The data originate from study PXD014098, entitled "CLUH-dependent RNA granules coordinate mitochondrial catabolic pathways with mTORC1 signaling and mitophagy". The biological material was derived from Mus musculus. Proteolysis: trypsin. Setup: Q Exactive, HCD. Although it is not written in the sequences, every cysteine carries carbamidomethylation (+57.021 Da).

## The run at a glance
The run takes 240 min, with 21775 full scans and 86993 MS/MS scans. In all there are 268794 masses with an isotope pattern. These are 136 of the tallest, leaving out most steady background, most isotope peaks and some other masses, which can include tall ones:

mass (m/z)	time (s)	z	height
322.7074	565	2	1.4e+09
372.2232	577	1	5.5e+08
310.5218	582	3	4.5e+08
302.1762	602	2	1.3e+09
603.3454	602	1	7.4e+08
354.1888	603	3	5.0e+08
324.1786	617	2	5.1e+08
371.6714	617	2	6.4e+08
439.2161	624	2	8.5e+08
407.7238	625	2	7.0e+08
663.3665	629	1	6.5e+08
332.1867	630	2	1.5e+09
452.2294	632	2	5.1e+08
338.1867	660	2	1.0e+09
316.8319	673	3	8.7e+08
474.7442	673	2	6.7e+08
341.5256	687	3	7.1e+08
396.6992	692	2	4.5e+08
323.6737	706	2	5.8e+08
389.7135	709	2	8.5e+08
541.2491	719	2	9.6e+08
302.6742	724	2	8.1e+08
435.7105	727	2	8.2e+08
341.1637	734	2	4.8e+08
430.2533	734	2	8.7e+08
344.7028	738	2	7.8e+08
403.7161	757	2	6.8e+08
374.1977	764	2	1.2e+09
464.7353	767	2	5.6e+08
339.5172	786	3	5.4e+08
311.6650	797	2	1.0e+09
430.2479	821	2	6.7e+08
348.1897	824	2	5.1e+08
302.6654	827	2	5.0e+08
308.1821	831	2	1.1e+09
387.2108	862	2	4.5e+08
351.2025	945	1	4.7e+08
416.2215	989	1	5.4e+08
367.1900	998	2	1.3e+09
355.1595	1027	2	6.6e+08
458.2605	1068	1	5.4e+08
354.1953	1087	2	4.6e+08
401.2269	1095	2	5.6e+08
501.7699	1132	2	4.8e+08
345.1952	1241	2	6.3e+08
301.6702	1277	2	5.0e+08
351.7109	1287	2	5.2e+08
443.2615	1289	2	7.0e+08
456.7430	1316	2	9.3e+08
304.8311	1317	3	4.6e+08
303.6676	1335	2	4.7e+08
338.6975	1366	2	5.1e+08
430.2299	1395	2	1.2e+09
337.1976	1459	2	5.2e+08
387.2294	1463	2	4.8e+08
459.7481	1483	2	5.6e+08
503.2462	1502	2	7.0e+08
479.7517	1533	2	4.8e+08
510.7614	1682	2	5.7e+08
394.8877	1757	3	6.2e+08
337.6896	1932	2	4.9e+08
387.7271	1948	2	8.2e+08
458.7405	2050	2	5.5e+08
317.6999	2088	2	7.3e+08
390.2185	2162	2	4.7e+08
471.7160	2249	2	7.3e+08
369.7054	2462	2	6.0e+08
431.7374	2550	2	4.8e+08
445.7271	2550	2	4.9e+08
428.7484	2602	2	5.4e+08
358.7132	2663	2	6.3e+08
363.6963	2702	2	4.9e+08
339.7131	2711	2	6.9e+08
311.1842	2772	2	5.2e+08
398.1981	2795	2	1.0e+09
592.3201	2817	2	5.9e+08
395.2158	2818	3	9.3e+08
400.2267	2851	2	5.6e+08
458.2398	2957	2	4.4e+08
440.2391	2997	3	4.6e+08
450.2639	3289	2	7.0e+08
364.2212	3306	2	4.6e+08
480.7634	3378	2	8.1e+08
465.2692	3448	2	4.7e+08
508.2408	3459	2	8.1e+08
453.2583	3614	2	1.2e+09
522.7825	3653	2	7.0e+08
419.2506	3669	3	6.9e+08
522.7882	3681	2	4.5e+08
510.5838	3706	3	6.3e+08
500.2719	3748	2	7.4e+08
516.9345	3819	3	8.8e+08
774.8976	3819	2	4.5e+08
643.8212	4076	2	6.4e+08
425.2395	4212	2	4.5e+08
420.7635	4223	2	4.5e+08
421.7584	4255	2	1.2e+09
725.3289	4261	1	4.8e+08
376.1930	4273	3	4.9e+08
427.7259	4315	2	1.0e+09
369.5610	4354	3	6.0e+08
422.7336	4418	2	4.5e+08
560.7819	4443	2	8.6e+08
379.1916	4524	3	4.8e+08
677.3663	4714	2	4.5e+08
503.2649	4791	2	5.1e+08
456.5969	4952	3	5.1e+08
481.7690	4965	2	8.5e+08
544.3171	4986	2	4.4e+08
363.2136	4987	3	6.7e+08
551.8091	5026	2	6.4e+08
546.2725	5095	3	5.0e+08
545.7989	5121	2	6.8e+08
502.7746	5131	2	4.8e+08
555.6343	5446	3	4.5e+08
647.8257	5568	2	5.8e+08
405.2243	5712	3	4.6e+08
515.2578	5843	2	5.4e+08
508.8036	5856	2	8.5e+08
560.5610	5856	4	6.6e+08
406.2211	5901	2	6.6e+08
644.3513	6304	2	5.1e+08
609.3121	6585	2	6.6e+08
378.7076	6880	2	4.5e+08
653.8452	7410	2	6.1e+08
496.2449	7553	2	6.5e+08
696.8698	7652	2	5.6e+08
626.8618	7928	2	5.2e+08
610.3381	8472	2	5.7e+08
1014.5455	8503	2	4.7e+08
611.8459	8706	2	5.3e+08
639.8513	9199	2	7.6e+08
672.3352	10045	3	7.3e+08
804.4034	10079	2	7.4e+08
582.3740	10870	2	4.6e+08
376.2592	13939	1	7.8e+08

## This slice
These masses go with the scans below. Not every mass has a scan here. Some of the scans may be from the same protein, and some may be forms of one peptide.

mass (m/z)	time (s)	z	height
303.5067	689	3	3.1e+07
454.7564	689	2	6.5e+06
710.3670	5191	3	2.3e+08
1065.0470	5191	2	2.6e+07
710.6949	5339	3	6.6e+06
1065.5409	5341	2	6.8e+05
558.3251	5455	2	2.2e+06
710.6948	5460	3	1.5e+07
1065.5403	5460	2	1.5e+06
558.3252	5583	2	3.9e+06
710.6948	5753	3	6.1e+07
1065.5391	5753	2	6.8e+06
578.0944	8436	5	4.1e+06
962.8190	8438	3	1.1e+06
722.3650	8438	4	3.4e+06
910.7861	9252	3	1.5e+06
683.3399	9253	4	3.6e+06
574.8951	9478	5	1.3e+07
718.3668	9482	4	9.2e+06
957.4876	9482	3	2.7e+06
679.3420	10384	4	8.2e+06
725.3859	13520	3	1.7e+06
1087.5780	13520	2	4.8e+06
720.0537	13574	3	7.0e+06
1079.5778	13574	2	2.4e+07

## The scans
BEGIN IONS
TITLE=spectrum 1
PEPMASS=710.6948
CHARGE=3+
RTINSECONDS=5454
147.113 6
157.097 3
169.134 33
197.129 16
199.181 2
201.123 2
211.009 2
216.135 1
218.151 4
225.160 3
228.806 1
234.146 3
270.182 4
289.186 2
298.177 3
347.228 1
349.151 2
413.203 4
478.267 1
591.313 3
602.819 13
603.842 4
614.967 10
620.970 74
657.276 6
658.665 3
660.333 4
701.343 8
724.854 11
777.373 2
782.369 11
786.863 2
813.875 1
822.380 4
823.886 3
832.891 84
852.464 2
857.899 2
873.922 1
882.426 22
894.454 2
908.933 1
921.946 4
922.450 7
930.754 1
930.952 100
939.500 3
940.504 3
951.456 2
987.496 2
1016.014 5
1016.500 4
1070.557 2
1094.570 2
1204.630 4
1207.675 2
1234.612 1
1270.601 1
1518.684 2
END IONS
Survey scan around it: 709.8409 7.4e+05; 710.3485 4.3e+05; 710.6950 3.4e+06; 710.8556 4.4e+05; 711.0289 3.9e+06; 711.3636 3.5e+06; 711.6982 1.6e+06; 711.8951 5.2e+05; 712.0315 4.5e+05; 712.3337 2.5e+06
What each peak is: [(147.11, "y1 +K"), (218.15, "y2 +A"), (289.19, "y3 +A"), (591.31, "y6 +STN"), (777.37, "y8 +GE"), (1204.63, "y12"), (602.82, "y12 2+"), (660.33, "y13 2+ +N[+0.9840]"), (724.85, "y14 2+ +E"), (782.37, "y15 2+ +D"), (832.89, "y16 2+ +T"), (882.43, "y17 2+ +V"), (930.95, "y18 2+ +P"), (620.97, "y18 3+"), (987.50, "y19 2+ +I"), (658.67, "y19 3+"), (1016.01, "y20 2+ +G"), (157.10, "b2 +VG"), (270.18, "b3 +I"), (201.12, "y2-NH3"), (823.89, "y16-H2O 2+"), (921.95, "y18-H2O 2+"), (169.13, "int. PV-CO"), (197.13, "int. PV"), (298.18, "int. PVT"), (413.20, "int. PVTD"), (657.28, "int. PVTDEN[+0.9840]"), (922.45, "y18-H2O 2+ iso1")]
Leading candidate: VGIPVTDEN[+0.9840]GTRLGESTNAAK
Confidence: almost certain, 99%
From: Sideroflexin-1 (Sfxn1, Q99JR1)

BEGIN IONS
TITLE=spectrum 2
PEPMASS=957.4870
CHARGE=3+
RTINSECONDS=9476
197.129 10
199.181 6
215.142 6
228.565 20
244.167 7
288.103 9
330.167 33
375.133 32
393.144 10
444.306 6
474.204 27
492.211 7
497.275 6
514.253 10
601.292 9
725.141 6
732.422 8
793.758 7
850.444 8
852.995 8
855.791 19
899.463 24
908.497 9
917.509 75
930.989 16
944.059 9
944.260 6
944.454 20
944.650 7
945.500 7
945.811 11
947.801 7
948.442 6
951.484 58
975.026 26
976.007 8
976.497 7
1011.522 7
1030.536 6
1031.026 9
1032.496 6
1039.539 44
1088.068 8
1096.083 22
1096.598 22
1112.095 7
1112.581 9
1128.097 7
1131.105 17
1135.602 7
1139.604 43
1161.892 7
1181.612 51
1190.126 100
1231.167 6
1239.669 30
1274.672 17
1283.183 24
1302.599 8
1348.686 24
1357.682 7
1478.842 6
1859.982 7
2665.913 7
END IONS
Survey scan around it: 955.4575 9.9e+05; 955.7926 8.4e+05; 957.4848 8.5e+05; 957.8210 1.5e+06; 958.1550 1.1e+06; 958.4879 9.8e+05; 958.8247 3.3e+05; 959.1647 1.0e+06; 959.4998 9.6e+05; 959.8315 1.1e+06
What each peak is: [(444.31, "y3 +IRR"), (908.50, "y7"), (732.42, "y12 2+"), (853.00, "y14 2+ +LQ"), (917.51, "y15 2+ +E"), (975.03, "y16 2+ +D"), (1039.54, "y17 2+ +E"), (1096.08, "y18 2+ +L"), (1139.60, "y19 2+ +S"), (1190.13, "y20 2+ +T"), (1239.67, "y21 2+ +V"), (1283.18, "y22 2+ +S"), (855.79, "y22 3+"), (899.46, "y23 3+ +M"), (393.14, "b4"), (492.21, "b5 +V"), (1032.50, "b19 2+"), (1348.69, "b24 2+"), (1030.54, "y17-H2O 2+"), (1031.03, "y17-NH3 2+"), (1131.11, "y19-NH3 2+"), (1181.61, "y20-NH3 2+"), (1231.17, "y21-NH3 2+"), (1274.67, "y22-NH3 2+"), (288.10, "b3-H2O"), (375.13, "b4-H2O"), (474.20, "b5-H2O"), (951.48, "precursor-H2O 3+"), (330.17, "int. SLE")]
Leading candidate: SSMSVTSLEDELQASIQRTHPEIRR
Confidence: almost certain, 99%
From: Sideroflexin-1 (Sfxn1, Q99JR1)

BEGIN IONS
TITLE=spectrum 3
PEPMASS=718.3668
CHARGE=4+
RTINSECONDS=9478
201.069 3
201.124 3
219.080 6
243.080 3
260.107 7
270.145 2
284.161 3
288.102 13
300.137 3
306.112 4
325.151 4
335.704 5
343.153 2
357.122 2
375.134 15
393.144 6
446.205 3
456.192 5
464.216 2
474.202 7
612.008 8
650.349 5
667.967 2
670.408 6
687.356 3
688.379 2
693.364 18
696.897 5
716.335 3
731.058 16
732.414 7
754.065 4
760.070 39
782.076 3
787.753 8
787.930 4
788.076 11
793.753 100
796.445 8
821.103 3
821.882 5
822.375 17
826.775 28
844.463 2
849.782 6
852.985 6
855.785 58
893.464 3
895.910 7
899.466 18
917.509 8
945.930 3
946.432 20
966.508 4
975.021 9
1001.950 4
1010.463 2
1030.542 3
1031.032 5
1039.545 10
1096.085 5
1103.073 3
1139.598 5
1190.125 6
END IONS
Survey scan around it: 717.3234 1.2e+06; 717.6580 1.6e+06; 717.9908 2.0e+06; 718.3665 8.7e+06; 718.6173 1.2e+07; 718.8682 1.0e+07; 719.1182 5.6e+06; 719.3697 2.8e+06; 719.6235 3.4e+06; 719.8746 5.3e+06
Same neutral mass as scan 2, in a different charge state and at about the same time. Shared peaks include that scan's y14 2+, y15 2+, y16 2+, y17 2+, y18 2+, y19 2+, y20 2+ and y22 3+.
What each peak is: [(335.70, "y5 2+"), (696.90, "y11 2+"), (732.41, "y12 2+ +A"), (796.45, "y13 2+ +Q"), (852.99, "y14 2+ +L"), (917.51, "y15 2+ +E"), (612.01, "y15 3+"), (975.02, "y16 2+ +D"), (650.35, "y16 3+"), (1039.55, "y17 2+ +E"), (693.36, "y17 3+"), (1096.09, "y18 2+ +L"), (731.06, "y18 3+"), (1139.60, "y19 2+ +S"), (760.07, "y19 3+"), (1190.13, "y20 2+ +T"), (793.75, "y20 3+"), (826.78, "y21 3+ +V"), (855.79, "y22 3+ +S"), (306.11, "b3 +SSM"), (393.14, "b4 +S"), (688.38, "y11-NH3 2+"), (787.93, "y13-NH3 2+"), (966.51, "y16-NH3 2+"), (1030.54, "y17-H2O 2+"), (1031.03, "y17-NH3 2+"), (288.10, "b3-H2O"), (375.13, "b4-H2O"), (474.20, "b5-H2O"), (201.07, "int. SM-H2O"), (201.12, "int. VT"), (219.08, "int. SM")]
Leading candidate: SSMSVTSLEDELQASIQRTHPEIRR
Confidence: almost certain, 98%
From: Sideroflexin-1 (Sfxn1, Q99JR1)

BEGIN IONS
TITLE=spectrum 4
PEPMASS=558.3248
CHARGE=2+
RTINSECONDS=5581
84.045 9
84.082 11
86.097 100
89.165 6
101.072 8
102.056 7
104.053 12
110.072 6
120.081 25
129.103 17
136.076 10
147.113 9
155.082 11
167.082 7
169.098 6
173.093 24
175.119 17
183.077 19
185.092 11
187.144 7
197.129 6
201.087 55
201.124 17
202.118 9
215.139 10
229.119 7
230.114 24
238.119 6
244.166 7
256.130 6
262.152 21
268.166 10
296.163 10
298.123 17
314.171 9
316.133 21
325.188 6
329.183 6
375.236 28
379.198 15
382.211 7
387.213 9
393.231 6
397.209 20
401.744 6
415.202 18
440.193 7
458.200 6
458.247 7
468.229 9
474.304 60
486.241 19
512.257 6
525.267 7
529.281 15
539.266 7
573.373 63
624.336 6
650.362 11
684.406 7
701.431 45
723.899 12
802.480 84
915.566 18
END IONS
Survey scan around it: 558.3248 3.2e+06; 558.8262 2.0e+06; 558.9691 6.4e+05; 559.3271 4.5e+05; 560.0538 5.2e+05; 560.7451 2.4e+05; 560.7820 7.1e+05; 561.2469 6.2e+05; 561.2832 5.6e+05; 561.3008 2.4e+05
What each peak is: [(175.12, "y1 +R"), (262.15, "y2 +S"), (375.24, "y3 +I"), (474.30, "y4 +V"), (573.37, "y5 +V"), (701.43, "y6 +Q"), (802.48, "y7 +T"), (401.74, "y7 2+"), (915.57, "y8 +I"), (201.09, "b2 +Q[+0.9840]A"), (314.17, "b3 +I"), (684.41, "y6-NH3"), (393.23, "y7-NH3 2+"), (183.08, "b2-H2O"), (296.16, "b3-H2O"), (397.21, "b4-H2O"), (525.27, "b5-H2O"), (624.34, "b6-H2O"), (102.06, "a1"), (173.09, "a2"), (187.14, "int. IT-CO"), (197.13, "int. IT-H2O"), (201.12, "int. IS"), (202.12, "int. TQ-CO"), (215.14, "int. IT"), (230.11, "int. TQ"), (329.18, "int. TQV"), (84.05, "Imm-Q-NH3"), (86.10, "Imm-L/I"), (101.07, "Imm-Q")]
Leading candidate: Q[+0.9840]AITQVVISR
Confidence: almost certain, 99%
From: Sideroflexin-1 (Sfxn1, Q99JR1)

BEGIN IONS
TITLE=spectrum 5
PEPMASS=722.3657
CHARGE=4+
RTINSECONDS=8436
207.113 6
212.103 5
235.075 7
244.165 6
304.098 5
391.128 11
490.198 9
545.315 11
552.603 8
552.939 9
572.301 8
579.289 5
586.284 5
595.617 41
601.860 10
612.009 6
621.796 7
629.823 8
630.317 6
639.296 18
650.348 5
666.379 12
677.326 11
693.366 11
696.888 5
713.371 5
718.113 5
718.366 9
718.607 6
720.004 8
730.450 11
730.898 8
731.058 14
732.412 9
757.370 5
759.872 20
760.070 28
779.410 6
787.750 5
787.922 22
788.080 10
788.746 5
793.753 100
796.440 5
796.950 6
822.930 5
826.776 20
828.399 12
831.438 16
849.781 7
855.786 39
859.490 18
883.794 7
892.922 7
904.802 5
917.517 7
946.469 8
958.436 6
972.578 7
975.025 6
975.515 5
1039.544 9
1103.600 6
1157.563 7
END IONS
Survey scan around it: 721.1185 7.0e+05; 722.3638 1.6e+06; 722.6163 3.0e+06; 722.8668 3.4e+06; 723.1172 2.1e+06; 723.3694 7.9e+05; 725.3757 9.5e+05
Compared with scan 2, the neutral mass is about 15.99 Da heavier. Recurring here: scan 2's y12 2+, y15 2+, y16 2+, y17 2+ and y22 3+. Shifted by that mass, divided by the ion's charge: scan 2's y23 3+ to 904.80.
What each peak is: [(696.89, "y11 2+"), (732.41, "y12 2+ +A"), (796.44, "y13 2+ +Q"), (917.52, "y15 2+ +EL"), (612.01, "y15 3+"), (975.03, "y16 2+ +D"), (650.35, "y16 3+"), (1039.54, "y17 2+ +E"), (693.37, "y17 3+"), (731.06, "y18 3+ +L"), (760.07, "y19 3+ +S"), (793.75, "y20 3+ +T"), (826.78, "y21 3+ +V"), (855.79, "y22 3+ +S"), (904.80, "y23 3+ +M[+15.9949]"), (1157.56, "b21 2+"), (787.92, "y13-NH3 2+"), (304.10, "b3-H2O"), (391.13, "b4-H2O"), (490.20, "b5-H2O"), (718.11, "precursor-NH3 4+"), (235.08, "int. SM[+15.9949]"), (718.37, "precursor-NH3 4+ iso1")]
Leading candidate: SSM[+15.9949]SVTSLEDELQASIQRTHPEIRR
Confidence: almost certain, 99%
From: Sideroflexin-1 (Sfxn1, Q99JR1)

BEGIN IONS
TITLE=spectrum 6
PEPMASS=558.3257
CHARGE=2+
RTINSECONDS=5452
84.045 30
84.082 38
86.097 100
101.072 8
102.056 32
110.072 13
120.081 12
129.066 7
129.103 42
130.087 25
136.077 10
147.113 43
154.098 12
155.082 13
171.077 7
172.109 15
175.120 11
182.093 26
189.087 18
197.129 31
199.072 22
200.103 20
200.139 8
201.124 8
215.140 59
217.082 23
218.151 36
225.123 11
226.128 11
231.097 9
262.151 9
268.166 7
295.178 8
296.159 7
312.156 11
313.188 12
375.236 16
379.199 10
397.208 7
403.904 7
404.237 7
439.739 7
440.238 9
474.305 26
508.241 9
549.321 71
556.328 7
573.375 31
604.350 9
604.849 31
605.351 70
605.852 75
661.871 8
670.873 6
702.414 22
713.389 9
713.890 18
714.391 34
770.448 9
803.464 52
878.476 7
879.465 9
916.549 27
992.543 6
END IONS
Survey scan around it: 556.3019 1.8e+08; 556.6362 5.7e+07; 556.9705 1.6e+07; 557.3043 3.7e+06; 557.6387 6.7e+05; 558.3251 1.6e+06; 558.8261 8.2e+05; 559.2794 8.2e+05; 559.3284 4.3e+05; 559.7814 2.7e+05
The same precursor as scan 4, but 2 min earlier. A modification may sit on another residue here, which would move the fragments between the two sites. Recurring here: scan 4's y1, y2, y3, y4 and y5.
What each peak is: [(175.12, "y1 +R"), (262.15, "y2 +S"), (375.24, "y3 +I"), (474.31, "y4 +V"), (573.38, "y5 +V"), (702.41, "y6 +Q[+0.9840]"), (803.46, "y7 +T"), (916.55, "y8 +I"), (200.10, "b2 +QA"), (313.19, "b3 +I"), (182.09, "b2-H2O"), (295.18, "b3-H2O"), (296.16, "b3-NH3"), (397.21, "b4-NH3"), (101.07, "a1"), (172.11, "a2"), (549.32, "precursor-H2O 2+"), (84.05, "Imm-Q-NH3"), (86.10, "Imm-L/I")]
Leading candidate: QAITQ[+0.9840]VVISR
Confidence: almost certain, 99%
From: Sideroflexin-1 (Sfxn1, Q99JR1)

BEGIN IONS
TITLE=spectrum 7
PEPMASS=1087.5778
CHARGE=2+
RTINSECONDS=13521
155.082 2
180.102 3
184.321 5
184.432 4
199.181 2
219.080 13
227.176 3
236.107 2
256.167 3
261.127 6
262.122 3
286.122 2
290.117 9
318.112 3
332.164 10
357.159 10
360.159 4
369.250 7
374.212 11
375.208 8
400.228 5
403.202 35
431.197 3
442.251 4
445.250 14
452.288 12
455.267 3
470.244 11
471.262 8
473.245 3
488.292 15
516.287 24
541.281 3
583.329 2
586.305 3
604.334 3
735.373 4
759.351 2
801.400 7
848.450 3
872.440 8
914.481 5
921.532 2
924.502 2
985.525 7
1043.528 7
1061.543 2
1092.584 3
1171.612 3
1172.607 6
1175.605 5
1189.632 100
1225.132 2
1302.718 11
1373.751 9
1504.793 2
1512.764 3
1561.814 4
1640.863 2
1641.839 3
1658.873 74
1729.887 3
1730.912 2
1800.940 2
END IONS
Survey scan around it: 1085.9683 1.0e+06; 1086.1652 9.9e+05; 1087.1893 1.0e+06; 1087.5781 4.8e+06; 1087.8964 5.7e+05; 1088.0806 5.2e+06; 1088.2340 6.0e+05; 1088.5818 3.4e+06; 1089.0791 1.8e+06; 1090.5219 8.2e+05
What each peak is: [(604.33, "y5"), (735.37, "y6 +M"), (848.45, "y7 +I"), (1092.58, "y9 +PF"), (1189.63, "y10 +P"), (1302.72, "y11 +I"), (1373.75, "y12 +A"), (1504.79, "y13 +M"), (1561.81, "y14 +G"), (1658.87, "y15 +P"), (1800.94, "y17 +AA"), (227.18, "b2 +IL"), (374.21, "b3 +M[+15.9949]"), (445.25, "b4 +A"), (516.29, "b5 +A"), (801.40, "b8 +PGM"), (872.44, "b9 +A"), (985.53, "b10 +I"), (1171.61, "y10-H2O"), (1172.61, "y10-NH3"), (1640.86, "y15-H2O"), (1641.84, "y15-NH3"), (452.29, "b5-CH4SO"), (921.53, "b10-CH4SO"), (199.18, "a2"), (488.29, "a5"), (155.08, "int. PG"), (219.08, "int. M[+15.9949]A"), (261.13, "int. LM[+15.9949]"), (286.12, "int. PGM"), (290.12, "int. M[+15.9949]AA"), (332.16, "int. LM[+15.9949]A"), (357.16, "int. APGM"), (403.20, "int. LM[+15.9949]AA"), (455.27, "int. IPPF"), (470.24, "int. PGMAI"), (586.31, "int. PPFIM")]
Leading candidate: ILM[+15.9949]AAPGMAIPPFIMNTLEK
Confidence: almost certain, 99%
From: Sideroflexin-1 (Sfxn1, Q99JR1)

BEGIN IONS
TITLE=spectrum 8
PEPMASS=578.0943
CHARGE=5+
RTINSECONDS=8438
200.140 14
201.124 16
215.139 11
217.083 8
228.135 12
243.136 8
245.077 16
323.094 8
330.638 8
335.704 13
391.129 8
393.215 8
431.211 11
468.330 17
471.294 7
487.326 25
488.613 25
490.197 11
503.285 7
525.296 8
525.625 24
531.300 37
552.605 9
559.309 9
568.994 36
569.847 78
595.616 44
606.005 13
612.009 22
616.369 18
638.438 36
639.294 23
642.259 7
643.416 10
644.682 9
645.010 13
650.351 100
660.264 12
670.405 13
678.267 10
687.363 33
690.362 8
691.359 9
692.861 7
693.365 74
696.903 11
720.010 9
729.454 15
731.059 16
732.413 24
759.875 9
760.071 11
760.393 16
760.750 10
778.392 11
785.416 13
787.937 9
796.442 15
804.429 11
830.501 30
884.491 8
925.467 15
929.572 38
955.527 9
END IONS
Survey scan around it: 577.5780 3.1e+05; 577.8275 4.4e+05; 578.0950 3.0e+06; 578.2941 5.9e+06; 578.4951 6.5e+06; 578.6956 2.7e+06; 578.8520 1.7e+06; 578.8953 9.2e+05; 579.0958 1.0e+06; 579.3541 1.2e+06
The same neutral mass as scan 5, at another charge and at about the same time. The peaks in common include scan 5's y11 2+, y12 2+, y13 2+, y15 3+, y16 3+, y17 3+, y18 3+ and y19 3+.
What each peak is: [(670.41, "y5"), (335.70, "y5 2+"), (696.90, "y11 2+"), (732.41, "y12 2+ +A"), (488.61, "y12 3+"), (796.44, "y13 2+ +Q"), (531.30, "y13 3+"), (568.99, "y14 3+ +L"), (612.01, "y15 3+ +E"), (650.35, "y16 3+ +D"), (693.37, "y17 3+ +E"), (731.06, "y18 3+ +L"), (760.07, "y19 3+ +S"), (787.94, "y13-NH3 2+"), (391.13, "b4-H2O"), (490.20, "b5-H2O")]
Leading candidate: SSM[+15.9949]SVTSLEDELQASIQRTHPEIRR
Confidence: highly likely, 90%
From: Sideroflexin-1 (Sfxn1, Q99JR1)
Apparently also in the isolation window: QVVTLLNELK/2 at m/z 578.85, with b2 228.14, y4 503.29, y5 616.37, y6 729.45, y7 830.50, y8 929.57

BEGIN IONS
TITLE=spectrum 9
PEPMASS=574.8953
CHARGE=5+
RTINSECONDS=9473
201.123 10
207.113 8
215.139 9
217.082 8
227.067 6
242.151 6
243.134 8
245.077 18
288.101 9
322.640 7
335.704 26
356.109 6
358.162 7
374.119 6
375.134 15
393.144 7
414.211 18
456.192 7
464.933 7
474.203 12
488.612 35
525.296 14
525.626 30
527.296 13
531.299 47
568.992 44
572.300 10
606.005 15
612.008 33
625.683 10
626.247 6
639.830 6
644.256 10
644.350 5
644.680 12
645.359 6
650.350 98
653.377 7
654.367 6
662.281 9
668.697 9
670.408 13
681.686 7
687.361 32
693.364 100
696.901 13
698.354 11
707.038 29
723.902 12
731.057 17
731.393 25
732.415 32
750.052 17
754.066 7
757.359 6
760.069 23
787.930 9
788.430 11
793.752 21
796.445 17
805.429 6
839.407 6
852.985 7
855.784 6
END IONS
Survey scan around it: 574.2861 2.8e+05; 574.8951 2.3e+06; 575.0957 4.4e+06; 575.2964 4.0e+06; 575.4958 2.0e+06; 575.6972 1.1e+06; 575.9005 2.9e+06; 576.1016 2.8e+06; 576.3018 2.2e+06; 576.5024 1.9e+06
The same neutral mass as scan 2, in a different charge state and at about the same time. Shared peaks include that scan's b4, y12 2+, y14 2+ and y22 3+.
What each peak is: [(335.70, "y5 2+"), (653.38, "y10 2+"), (696.90, "y11 2+ +S"), (464.93, "y11 3+"), (732.42, "y12 2+ +A"), (488.61, "y12 3+"), (796.45, "y13 2+ +Q"), (531.30, "y13 3+"), (852.99, "y14 2+ +L"), (568.99, "y14 3+"), (612.01, "y15 3+ +E"), (650.35, "y16 3+ +D"), (693.36, "y17 3+ +E"), (731.06, "y18 3+ +L"), (760.07, "y19 3+ +S"), (793.75, "y20 3+ +T"), (855.78, "y22 3+ +SV"), (393.14, "b4"), (723.90, "y12-NH3 2+"), (787.93, "y13-NH3 2+"), (288.10, "b3-H2O"), (375.13, "b4-H2O"), (474.20, "b5-H2O"), (662.28, "b7-H2O"), (201.12, "int. VT"), (215.14, "int. LE-CO"), (217.08, "int. ED-CO"), (227.07, "int. ED-H2O"), (242.15, "int. LQ"), (243.13, "int. LE"), (245.08, "int. ED"), (356.11, "int. EDE-H2O"), (358.16, "int. LED"), (374.12, "int. EDE"), (731.39, "y18 3+ iso1"), (788.43, "y13-NH3 2+ iso1")]
Leading candidate: SSMSVTSLEDELQASIQRTHPEIRR
Confidence: almost certain, 99%
From: Sideroflexin-1 (Sfxn1, Q99JR1)

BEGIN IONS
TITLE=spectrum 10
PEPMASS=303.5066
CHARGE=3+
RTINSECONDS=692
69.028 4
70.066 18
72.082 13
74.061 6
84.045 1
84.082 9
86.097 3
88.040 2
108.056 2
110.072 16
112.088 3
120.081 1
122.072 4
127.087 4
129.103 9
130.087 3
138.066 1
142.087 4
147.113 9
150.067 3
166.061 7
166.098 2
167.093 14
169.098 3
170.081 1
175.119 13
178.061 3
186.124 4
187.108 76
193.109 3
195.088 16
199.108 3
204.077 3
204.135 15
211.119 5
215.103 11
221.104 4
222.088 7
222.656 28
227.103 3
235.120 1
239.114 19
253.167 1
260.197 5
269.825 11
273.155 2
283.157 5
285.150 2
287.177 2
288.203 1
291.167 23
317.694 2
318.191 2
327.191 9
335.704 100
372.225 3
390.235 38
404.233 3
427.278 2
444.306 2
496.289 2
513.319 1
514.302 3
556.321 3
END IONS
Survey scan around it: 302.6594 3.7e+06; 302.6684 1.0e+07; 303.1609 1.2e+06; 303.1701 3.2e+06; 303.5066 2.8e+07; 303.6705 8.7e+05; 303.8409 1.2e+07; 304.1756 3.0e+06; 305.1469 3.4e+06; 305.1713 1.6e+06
What each peak is: [(175.12, "y1 +R"), (444.31, "y3 +IR"), (222.66, "y3 2+"), (287.18, "y4 2+ +E"), (335.70, "y5 2+ +P"), (404.23, "y6 2+ +H"), (269.83, "y6 3+"), (239.11, "b2 +TH"), (427.28, "y3-NH3"), (556.32, "y4-NH3"), (327.19, "y5-NH3 2+"), (221.10, "b2-H2O"), (74.06, "a1"), (211.12, "a2"), (199.11, "int. PE-CO"), (227.10, "int. PE"), (235.12, "int. HP"), (496.29, "int. PEIR"), (70.07, "Imm-P"), (84.05, "Imm-E-H2O"), (86.10, "Imm-L/I"), (110.07, "Imm-H"), (112.09, "Imm-R-NH3")]
Leading candidate: THPEIRR
Confidence: almost certain, 99%
From: Sideroflexin-1 (Sfxn1, Q99JR1)

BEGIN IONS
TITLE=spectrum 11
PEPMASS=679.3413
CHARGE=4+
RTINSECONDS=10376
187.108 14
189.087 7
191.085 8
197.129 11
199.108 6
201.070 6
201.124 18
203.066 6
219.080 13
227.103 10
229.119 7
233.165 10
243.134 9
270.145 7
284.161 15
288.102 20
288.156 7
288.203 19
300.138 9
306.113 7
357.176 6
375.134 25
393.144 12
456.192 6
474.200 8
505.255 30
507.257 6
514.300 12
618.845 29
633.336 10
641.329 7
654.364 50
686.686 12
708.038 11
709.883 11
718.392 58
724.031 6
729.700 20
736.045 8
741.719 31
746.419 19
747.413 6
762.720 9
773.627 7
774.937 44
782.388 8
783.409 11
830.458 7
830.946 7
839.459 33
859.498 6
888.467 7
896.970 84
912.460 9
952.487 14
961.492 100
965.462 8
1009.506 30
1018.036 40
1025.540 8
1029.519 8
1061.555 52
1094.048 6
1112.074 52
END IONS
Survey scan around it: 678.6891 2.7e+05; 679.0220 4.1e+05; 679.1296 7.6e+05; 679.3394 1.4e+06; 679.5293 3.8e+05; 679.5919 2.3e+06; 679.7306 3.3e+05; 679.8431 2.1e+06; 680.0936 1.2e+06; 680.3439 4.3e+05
Relative to scan 3, the neutral mass is about 156.10 Da lighter. Recurring here: scan 3's b3 and b4. Moved by the same mass, divided by the ion's charge: that scan's y11 2+ to 618.85 (y10 2+ here), y12 2+ to 654.36 (y11 2+ here), y13 2+ to 718.39 (y12 2+ here), y14 2+ to 774.94 (y13 2+ here), y15 2+ to 839.46 (y14 2+ here).
What each peak is: [(288.20, "y2 +IR"), (514.30, "y4 +PE"), (618.85, "y10 2+"), (654.36, "y11 2+ +A"), (718.39, "y12 2+ +Q"), (774.94, "y13 2+ +L"), (839.46, "y14 2+ +E"), (896.97, "y15 2+ +D"), (961.49, "y16 2+ +E"), (641.33, "y16 3+"), (1018.04, "y17 2+ +L"), (1061.56, "y18 2+ +S"), (708.04, "y18 3+"), (1112.07, "y19 2+ +T"), (741.72, "y19 3+"), (306.11, "b3 +SSM"), (393.14, "b4 +S"), (709.88, "y12-NH3 2+"), (830.46, "y14-H2O 2+"), (830.95, "y14-NH3 2+"), (952.49, "y16-H2O 2+"), (288.10, "b3-H2O"), (375.13, "b4-H2O"), (474.20, "b5-H2O"), (187.11, "int. SV"), (189.09, "int. TS"), (191.09, "int. SM-CO"), (199.11, "int. PE-CO"), (201.07, "int. SM-H2O"), (201.12, "int. VT"), (219.08, "int. SM"), (227.10, "int. PE"), (243.13, "int. LE"), (270.15, "int. SVT-H2O"), (288.16, "int. SVT")]
Leading candidate: SSMSVTSLEDELQASIQRTHPEIR
Confidence: almost certain, 99%
From: Sideroflexin-1 (Sfxn1, Q99JR1)

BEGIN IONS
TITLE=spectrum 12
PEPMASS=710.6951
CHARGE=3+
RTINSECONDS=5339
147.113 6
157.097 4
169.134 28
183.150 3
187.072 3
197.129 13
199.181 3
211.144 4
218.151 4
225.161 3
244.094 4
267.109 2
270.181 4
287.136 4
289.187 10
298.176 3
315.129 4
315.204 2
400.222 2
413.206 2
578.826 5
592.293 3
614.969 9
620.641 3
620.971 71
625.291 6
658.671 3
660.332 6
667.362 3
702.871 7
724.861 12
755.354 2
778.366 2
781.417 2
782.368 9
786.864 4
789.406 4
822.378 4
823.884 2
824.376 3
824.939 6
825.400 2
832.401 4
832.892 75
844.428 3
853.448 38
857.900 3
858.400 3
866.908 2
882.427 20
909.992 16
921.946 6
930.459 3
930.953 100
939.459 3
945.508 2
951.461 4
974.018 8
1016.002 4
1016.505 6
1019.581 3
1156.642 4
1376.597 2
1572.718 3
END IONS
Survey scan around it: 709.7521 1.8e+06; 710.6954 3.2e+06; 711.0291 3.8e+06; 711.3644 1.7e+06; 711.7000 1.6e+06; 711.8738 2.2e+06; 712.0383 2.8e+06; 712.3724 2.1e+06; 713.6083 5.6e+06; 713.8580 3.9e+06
The same precursor as scan 1, but 2 min earlier. A modification may sit on another residue here, which would move the fragments between the two sites. Shared peaks include scan 1's y3, y13 2+, y15 2+, y16 2+, y17 2+, y18 2+, y18 3+ and y20 2+.
What each peak is: [(147.11, "y1 +K"), (218.15, "y2 +A"), (289.19, "y3 +A"), (592.29, "y6 +STN[+0.9840]"), (778.37, "y8 +GE"), (660.33, "y13 2+"), (782.37, "y15 2+ +DE"), (832.89, "y16 2+ +T"), (882.43, "y17 2+ +V"), (930.95, "y18 2+ +P"), (620.97, "y18 3+"), (1016.00, "y20 2+ +GI"), (157.10, "b2 +VG"), (270.18, "b3 +I"), (823.88, "y16-H2O 2+"), (824.38, "y16-NH3 2+"), (921.95, "y18-H2O 2+"), (169.13, "int. PV-CO"), (183.15, "int. IP-CO"), (187.07, "int. GE"), (197.13, "int. PV"), (211.14, "int. IP"), (244.09, "int. EN"), (298.18, "int. PVT"), (413.21, "int. PVTD"), (1016.51, "y20 2+ iso1")]
Leading candidate: VGIPVTDENGTRLGESTN[+0.9840]AAK
Confidence: highly likely, 95%
From: Sideroflexin-1 (Sfxn1, Q99JR1)

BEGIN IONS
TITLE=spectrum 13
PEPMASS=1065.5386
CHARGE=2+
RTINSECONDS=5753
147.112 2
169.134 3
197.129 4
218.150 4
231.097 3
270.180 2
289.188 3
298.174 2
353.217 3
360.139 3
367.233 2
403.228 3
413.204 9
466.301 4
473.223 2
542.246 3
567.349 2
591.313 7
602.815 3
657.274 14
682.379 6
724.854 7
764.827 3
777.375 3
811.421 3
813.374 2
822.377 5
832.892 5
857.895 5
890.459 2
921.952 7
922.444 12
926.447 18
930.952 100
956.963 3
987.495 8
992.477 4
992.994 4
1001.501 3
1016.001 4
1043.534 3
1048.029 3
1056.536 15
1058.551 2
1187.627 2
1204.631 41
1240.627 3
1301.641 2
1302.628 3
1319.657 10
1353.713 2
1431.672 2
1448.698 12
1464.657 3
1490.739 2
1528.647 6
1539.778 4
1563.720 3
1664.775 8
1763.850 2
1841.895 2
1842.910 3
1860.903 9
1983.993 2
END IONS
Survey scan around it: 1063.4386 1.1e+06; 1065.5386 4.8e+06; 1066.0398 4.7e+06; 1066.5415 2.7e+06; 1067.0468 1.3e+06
Same neutral mass as scan 1, at another charge, but 5 min later. Shared peaks include scan 1's y8, y12, y12 2+, y14 2+, y16 2+, y18 2+, y19 2+ and y20 2+.
What each peak is: [(147.11, "y1 +K"), (218.15, "y2 +A"), (289.19, "y3 +A"), (403.23, "y4 +N"), (591.31, "y6 +ST"), (777.38, "y8 +GE"), (890.46, "y9 +L"), (1204.63, "y12 +GTR"), (602.82, "y12 2+"), (1319.66, "y13 +N[+0.9840]"), (1448.70, "y14 +E"), (724.85, "y14 2+"), (1563.72, "y15 +D"), (1664.78, "y16 +T"), (832.89, "y16 2+"), (1763.85, "y17 +V"), (1860.90, "y18 +P"), (930.95, "y18 2+"), (987.50, "y19 2+ +I"), (1016.00, "y20 2+ +G"), (270.18, "b3 +VGI"), (367.23, "b4 +P"), (466.30, "b5 +V"), (567.35, "b6 +T"), (682.38, "b7 +D"), (811.42, "b8 +E"), (926.45, "b9 +N[+0.9840]"), (1240.63, "b12 +GTR"), (1353.71, "b13 +L"), (1539.78, "b15 +GE"), (1841.90, "b18 +STN"), (956.96, "b19 2+ +A"), (1983.99, "b20 +A"), (992.48, "b20 2+"), (1301.64, "y13-H2O"), (1302.63, "y13-NH3"), (1431.67, "y14-NH3"), (1842.91, "y18-H2O"), (921.95, "y18-H2O 2+"), (922.44, "y18-NH3 2+"), (1056.54, "precursor-H2O 2+"), (169.13, "int. PV-CO"), (197.13, "int. PV"), (298.17, "int. PVT"), (413.20, "int. PVTD"), (542.25, "int. PVTDE"), (657.27, "int. PVTDEN[+0.9840]")]
Leading candidate: VGIPVTDEN[+0.9840]GTRLGESTNAAK
Confidence: almost certain, 99%
From: Sideroflexin-1 (Sfxn1, Q99JR1)

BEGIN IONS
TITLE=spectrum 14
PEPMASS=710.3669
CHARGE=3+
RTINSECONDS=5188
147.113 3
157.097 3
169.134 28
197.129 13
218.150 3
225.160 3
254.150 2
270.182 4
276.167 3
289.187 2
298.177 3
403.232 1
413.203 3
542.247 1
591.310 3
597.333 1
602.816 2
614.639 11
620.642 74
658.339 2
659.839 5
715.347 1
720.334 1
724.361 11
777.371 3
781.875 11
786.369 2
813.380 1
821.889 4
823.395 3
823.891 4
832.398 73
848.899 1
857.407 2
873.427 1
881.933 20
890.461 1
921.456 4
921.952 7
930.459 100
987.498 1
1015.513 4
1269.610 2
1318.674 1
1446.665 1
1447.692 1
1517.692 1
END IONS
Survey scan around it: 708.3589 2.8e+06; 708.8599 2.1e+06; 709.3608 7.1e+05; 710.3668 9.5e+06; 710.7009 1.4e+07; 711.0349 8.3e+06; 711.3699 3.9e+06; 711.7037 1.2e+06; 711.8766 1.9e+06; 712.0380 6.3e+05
Against scan 1, the neutral mass is about 0.98 Da lighter. Shared peaks include scan 1's b2, b3, y1, y2, y3, y6, y8 and y12 2+. Moved by the same mass, divided by the ion's charge: scan 1's y13 2+ to 659.84, y14 2+ to 724.36, y15 2+ to 781.88, y16 2+ to 832.40, y17 2+ to 881.93.
What each peak is: [(147.11, "y1 +K"), (218.15, "y2 +A"), (289.19, "y3 +A"), (403.23, "y4 +N"), (591.31, "y6 +ST"), (777.37, "y8 +GE"), (890.46, "y9 +L"), (602.82, "y12 2+ +GTR"), (1318.67, "y13 +N"), (659.84, "y13 2+"), (724.36, "y14 2+ +E"), (781.88, "y15 2+ +D"), (832.40, "y16 2+ +T"), (881.93, "y17 2+ +V"), (930.46, "y18 2+ +P"), (620.64, "y18 3+"), (658.34, "y19 3+ +I"), (1015.51, "y20 2+ +G"), (157.10, "b2 +VG"), (270.18, "b3 +I"), (873.43, "y9-NH3"), (823.40, "y16-H2O 2+"), (823.89, "y16-NH3 2+"), (921.46, "y18-H2O 2+"), (921.95, "y18-NH3 2+"), (169.13, "int. PV-CO"), (197.13, "int. PV"), (298.18, "int. PVT"), (413.20, "int. PVTD"), (542.25, "int. PVTDE")]
Leading candidate: VGIPVTDENGTRLGESTNAAK
Confidence: almost certain, 99%
From: Sideroflexin-1 (Sfxn1, Q99JR1)

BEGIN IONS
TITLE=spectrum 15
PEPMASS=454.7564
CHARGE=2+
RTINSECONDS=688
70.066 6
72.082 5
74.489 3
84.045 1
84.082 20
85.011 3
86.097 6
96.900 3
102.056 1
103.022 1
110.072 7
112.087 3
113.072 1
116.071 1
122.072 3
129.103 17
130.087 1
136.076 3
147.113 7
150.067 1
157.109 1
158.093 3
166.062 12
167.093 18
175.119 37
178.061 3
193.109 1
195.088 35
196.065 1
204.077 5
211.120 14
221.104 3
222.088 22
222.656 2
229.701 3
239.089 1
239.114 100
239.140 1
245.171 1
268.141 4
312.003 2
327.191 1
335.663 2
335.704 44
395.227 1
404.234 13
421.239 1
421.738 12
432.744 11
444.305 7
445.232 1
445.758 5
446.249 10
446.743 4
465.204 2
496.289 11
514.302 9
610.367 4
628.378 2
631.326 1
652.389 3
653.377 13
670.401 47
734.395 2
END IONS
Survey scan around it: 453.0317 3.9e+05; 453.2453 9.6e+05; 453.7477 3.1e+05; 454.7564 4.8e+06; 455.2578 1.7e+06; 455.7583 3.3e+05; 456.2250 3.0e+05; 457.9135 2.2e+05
The same neutral mass as scan 10, in a different charge state and at about the same time. The peaks in common include that scan's b2, y1, y3, y5 2+ and y6 2+.
What each peak is: [(175.12, "y1 +R"), (444.31, "y3 +IR"), (670.40, "y5 +PE"), (335.70, "y5 2+"), (404.23, "y6 2+ +H"), (239.11, "b2 +TH"), (734.40, "b6"), (157.11, "y1-H2O"), (158.09, "y1-NH3"), (652.39, "y5-H2O"), (653.38, "y5-NH3"), (327.19, "y5-NH3 2+"), (395.23, "y6-H2O 2+"), (221.10, "b2-H2O"), (211.12, "a2"), (446.25, "precursor-NH3 2+"), (496.29, "int. PEIR"), (70.07, "Imm-P"), (84.05, "Imm-E-H2O"), (86.10, "Imm-L/I"), (102.06, "Imm-E"), (110.07, "Imm-H"), (112.09, "Imm-R-NH3")]
Leading candidate: THPEIRR
Confidence: highly likely, 95%
From: Sideroflexin-1 (Sfxn1, Q99JR1)

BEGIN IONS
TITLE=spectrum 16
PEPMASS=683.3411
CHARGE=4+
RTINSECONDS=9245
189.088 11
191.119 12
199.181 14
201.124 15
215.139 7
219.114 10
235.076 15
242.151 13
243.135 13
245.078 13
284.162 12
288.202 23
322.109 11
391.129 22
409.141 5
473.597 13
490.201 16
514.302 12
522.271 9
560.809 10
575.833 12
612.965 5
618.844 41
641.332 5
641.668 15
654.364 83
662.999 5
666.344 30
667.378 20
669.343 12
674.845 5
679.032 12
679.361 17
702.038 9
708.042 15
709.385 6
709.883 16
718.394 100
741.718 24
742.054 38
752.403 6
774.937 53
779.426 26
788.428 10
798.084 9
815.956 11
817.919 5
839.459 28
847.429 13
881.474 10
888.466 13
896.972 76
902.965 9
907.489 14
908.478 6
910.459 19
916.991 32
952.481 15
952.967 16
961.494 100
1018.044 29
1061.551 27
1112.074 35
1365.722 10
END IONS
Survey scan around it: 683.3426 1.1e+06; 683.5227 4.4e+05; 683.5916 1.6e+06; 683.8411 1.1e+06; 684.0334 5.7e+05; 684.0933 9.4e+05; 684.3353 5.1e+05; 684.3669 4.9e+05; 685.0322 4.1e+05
Relative to scan 11, the neutral mass is about 16.00 Da heavier. The peaks in common include scan 11's y15 2+, y16 2+, y16 3+, y17 2+, y18 2+, y18 3+, y19 2+ and y19 3+. Shifted by that mass: that scan's b3 to 322.11, b4 to 409.14.
What each peak is: [(288.20, "y2 +IR"), (514.30, "y4 +PE"), (752.40, "y6 +TH"), (618.84, "y10 2+"), (654.36, "y11 2+ +A"), (718.39, "y12 2+ +Q"), (774.94, "y13 2+ +L"), (839.46, "y14 2+ +E"), (896.97, "y15 2+ +D"), (961.49, "y16 2+ +E"), (641.33, "y16 3+"), (1018.04, "y17 2+ +L"), (679.03, "y17 3+"), (1061.55, "y18 2+ +S"), (708.04, "y18 3+"), (1112.07, "y19 2+ +T"), (741.72, "y19 3+"), (322.11, "b3 +SSM[+15.9949]"), (409.14, "b4 +S"), (709.39, "y12-H2O 2+"), (709.88, "y12-NH3 2+"), (888.47, "y15-NH3 2+"), (952.48, "y16-H2O 2+"), (391.13, "b4-H2O"), (490.20, "b5-H2O"), (189.09, "int. TS"), (201.12, "int. VT"), (215.14, "int. LE-CO"), (235.08, "int. SM[+15.9949]"), (242.15, "int. LQ"), (243.14, "int. LE"), (245.08, "int. ED"), (679.36, "y17 3+ iso1"), (742.05, "y19 3+ iso1")]
Leading candidate: SSM[+15.9949]SVTSLEDELQASIQRTHPEIR
Confidence: almost certain, 99%
From: Sideroflexin-1 (Sfxn1, Q99JR1)

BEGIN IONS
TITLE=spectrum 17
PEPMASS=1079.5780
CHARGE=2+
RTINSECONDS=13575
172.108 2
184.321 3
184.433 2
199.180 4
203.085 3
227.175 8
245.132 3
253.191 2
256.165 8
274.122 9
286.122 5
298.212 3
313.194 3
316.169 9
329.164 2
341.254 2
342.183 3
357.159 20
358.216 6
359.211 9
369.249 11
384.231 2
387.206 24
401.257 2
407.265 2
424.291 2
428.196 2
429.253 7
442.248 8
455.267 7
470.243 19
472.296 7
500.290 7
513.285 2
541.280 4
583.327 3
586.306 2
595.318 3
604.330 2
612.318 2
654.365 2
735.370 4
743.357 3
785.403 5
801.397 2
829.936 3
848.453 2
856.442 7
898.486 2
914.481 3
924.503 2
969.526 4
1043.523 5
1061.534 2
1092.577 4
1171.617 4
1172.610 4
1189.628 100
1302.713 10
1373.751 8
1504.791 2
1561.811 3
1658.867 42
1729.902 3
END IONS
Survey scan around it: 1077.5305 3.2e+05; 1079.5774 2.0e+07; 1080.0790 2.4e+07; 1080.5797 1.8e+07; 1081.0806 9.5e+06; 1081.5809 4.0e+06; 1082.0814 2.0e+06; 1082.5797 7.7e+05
Compared with scan 7, this peptide measures about 16.00 Da lighter. The peaks in common include that scan's y7, y9, y10, y11, y12, y13, y14 and y15. Shifted by that mass: scan 7's b3 to 358.22, b4 to 429.25, b5 to 500.29, b8 to 785.40, b9 to 856.44.
What each peak is: [(604.33, "y5"), (735.37, "y6 +M"), (848.45, "y7 +I"), (1092.58, "y9 +PF"), (1189.63, "y10 +P"), (595.32, "y10 2+"), (1302.71, "y11 +I"), (1373.75, "y12 +A"), (1504.79, "y13 +M"), (1561.81, "y14 +G"), (1658.87, "y15 +P"), (829.94, "y15 2+"), (1729.90, "y16 +A"), (227.18, "b2 +IL"), (358.22, "b3 +M"), (429.25, "b4 +A"), (500.29, "b5 +A"), (654.37, "b7 +PG"), (785.40, "b8 +M"), (856.44, "b9 +A"), (969.53, "b10 +I"), (1171.62, "y10-H2O"), (1172.61, "y10-NH3"), (199.18, "a2"), (401.26, "a4"), (472.30, "a5"), (203.09, "int. MA"), (245.13, "int. LM"), (274.12, "int. MAA"), (286.12, "int. PGM"), (316.17, "int. LMA"), (342.18, "int. PPF"), (357.16, "int. APGM"), (387.21, "int. LMAA"), (455.27, "int. IPPF"), (470.24, "int. PGMAI"), (586.31, "int. PPFIM")]
Leading candidate: ILMAAPGMAIPPFIMNTLEK
Confidence: almost certain, 99%
From: Sideroflexin-1 (Sfxn1, Q99JR1)

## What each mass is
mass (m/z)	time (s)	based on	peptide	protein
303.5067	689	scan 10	THPEIRR	Sfxn1
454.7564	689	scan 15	THPEIRR	Sfxn1
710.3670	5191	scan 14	VGIPVTDENGTRLGESTNAAK	Sfxn1
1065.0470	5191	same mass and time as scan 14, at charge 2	VGIPVTDENGTRLGESTNAAK	Sfxn1
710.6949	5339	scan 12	VGIPVTDENGTRLGESTN[+0.9840]AAK	Sfxn1
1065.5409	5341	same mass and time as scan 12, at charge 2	VGIPVTDENGTRLGESTN[+0.9840]AAK	Sfxn1
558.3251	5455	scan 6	QAITQ[+0.9840]VVISR	Sfxn1
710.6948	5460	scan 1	VGIPVTDEN[+0.9840]GTRLGESTNAAK	Sfxn1
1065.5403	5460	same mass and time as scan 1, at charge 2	VGIPVTDEN[+0.9840]GTRLGESTNAAK	Sfxn1
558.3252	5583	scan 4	Q[+0.9840]AITQVVISR	Sfxn1
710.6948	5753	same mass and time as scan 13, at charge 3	VGIPVTDEN[+0.9840]GTRLGESTNAAK	Sfxn1
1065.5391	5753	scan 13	VGIPVTDEN[+0.9840]GTRLGESTNAAK	Sfxn1
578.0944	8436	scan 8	SSM[+15.9949]SVTSLEDELQASIQRTHPEIRR	Sfxn1
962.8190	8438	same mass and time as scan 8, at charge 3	SSM[+15.9949]SVTSLEDELQASIQRTHPEIRR	Sfxn1
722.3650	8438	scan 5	SSM[+15.9949]SVTSLEDELQASIQRTHPEIRR	Sfxn1
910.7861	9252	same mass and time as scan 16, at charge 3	SSM[+15.9949]SVTSLEDELQASIQRTHPEIR	Sfxn1
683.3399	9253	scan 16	SSM[+15.9949]SVTSLEDELQASIQRTHPEIR	Sfxn1
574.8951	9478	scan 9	SSMSVTSLEDELQASIQRTHPEIRR	Sfxn1
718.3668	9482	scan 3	SSMSVTSLEDELQASIQRTHPEIRR	Sfxn1
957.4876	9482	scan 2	SSMSVTSLEDELQASIQRTHPEIRR	Sfxn1
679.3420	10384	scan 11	SSMSVTSLEDELQASIQRTHPEIR	Sfxn1
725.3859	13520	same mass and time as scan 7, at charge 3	ILM[+15.9949]AAPGMAIPPFIMNTLEK	Sfxn1
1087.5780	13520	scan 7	ILM[+15.9949]AAPGMAIPPFIMNTLEK	Sfxn1
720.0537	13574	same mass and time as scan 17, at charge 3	ILMAAPGMAIPPFIMNTLEK	Sfxn1
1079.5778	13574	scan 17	ILMAAPGMAIPPFIMNTLEK	Sfxn1

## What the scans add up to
- Scans 1, 2, 3, 4, 5, 6, 7, 8, 9, 10, 11, 12, 13, 14, 15, 16 and 17: 6 peptides of Sideroflexin-1 (Sfxn1, Q99JR1). These scans cover residues 203-253 and 291-315 of its 322 residues.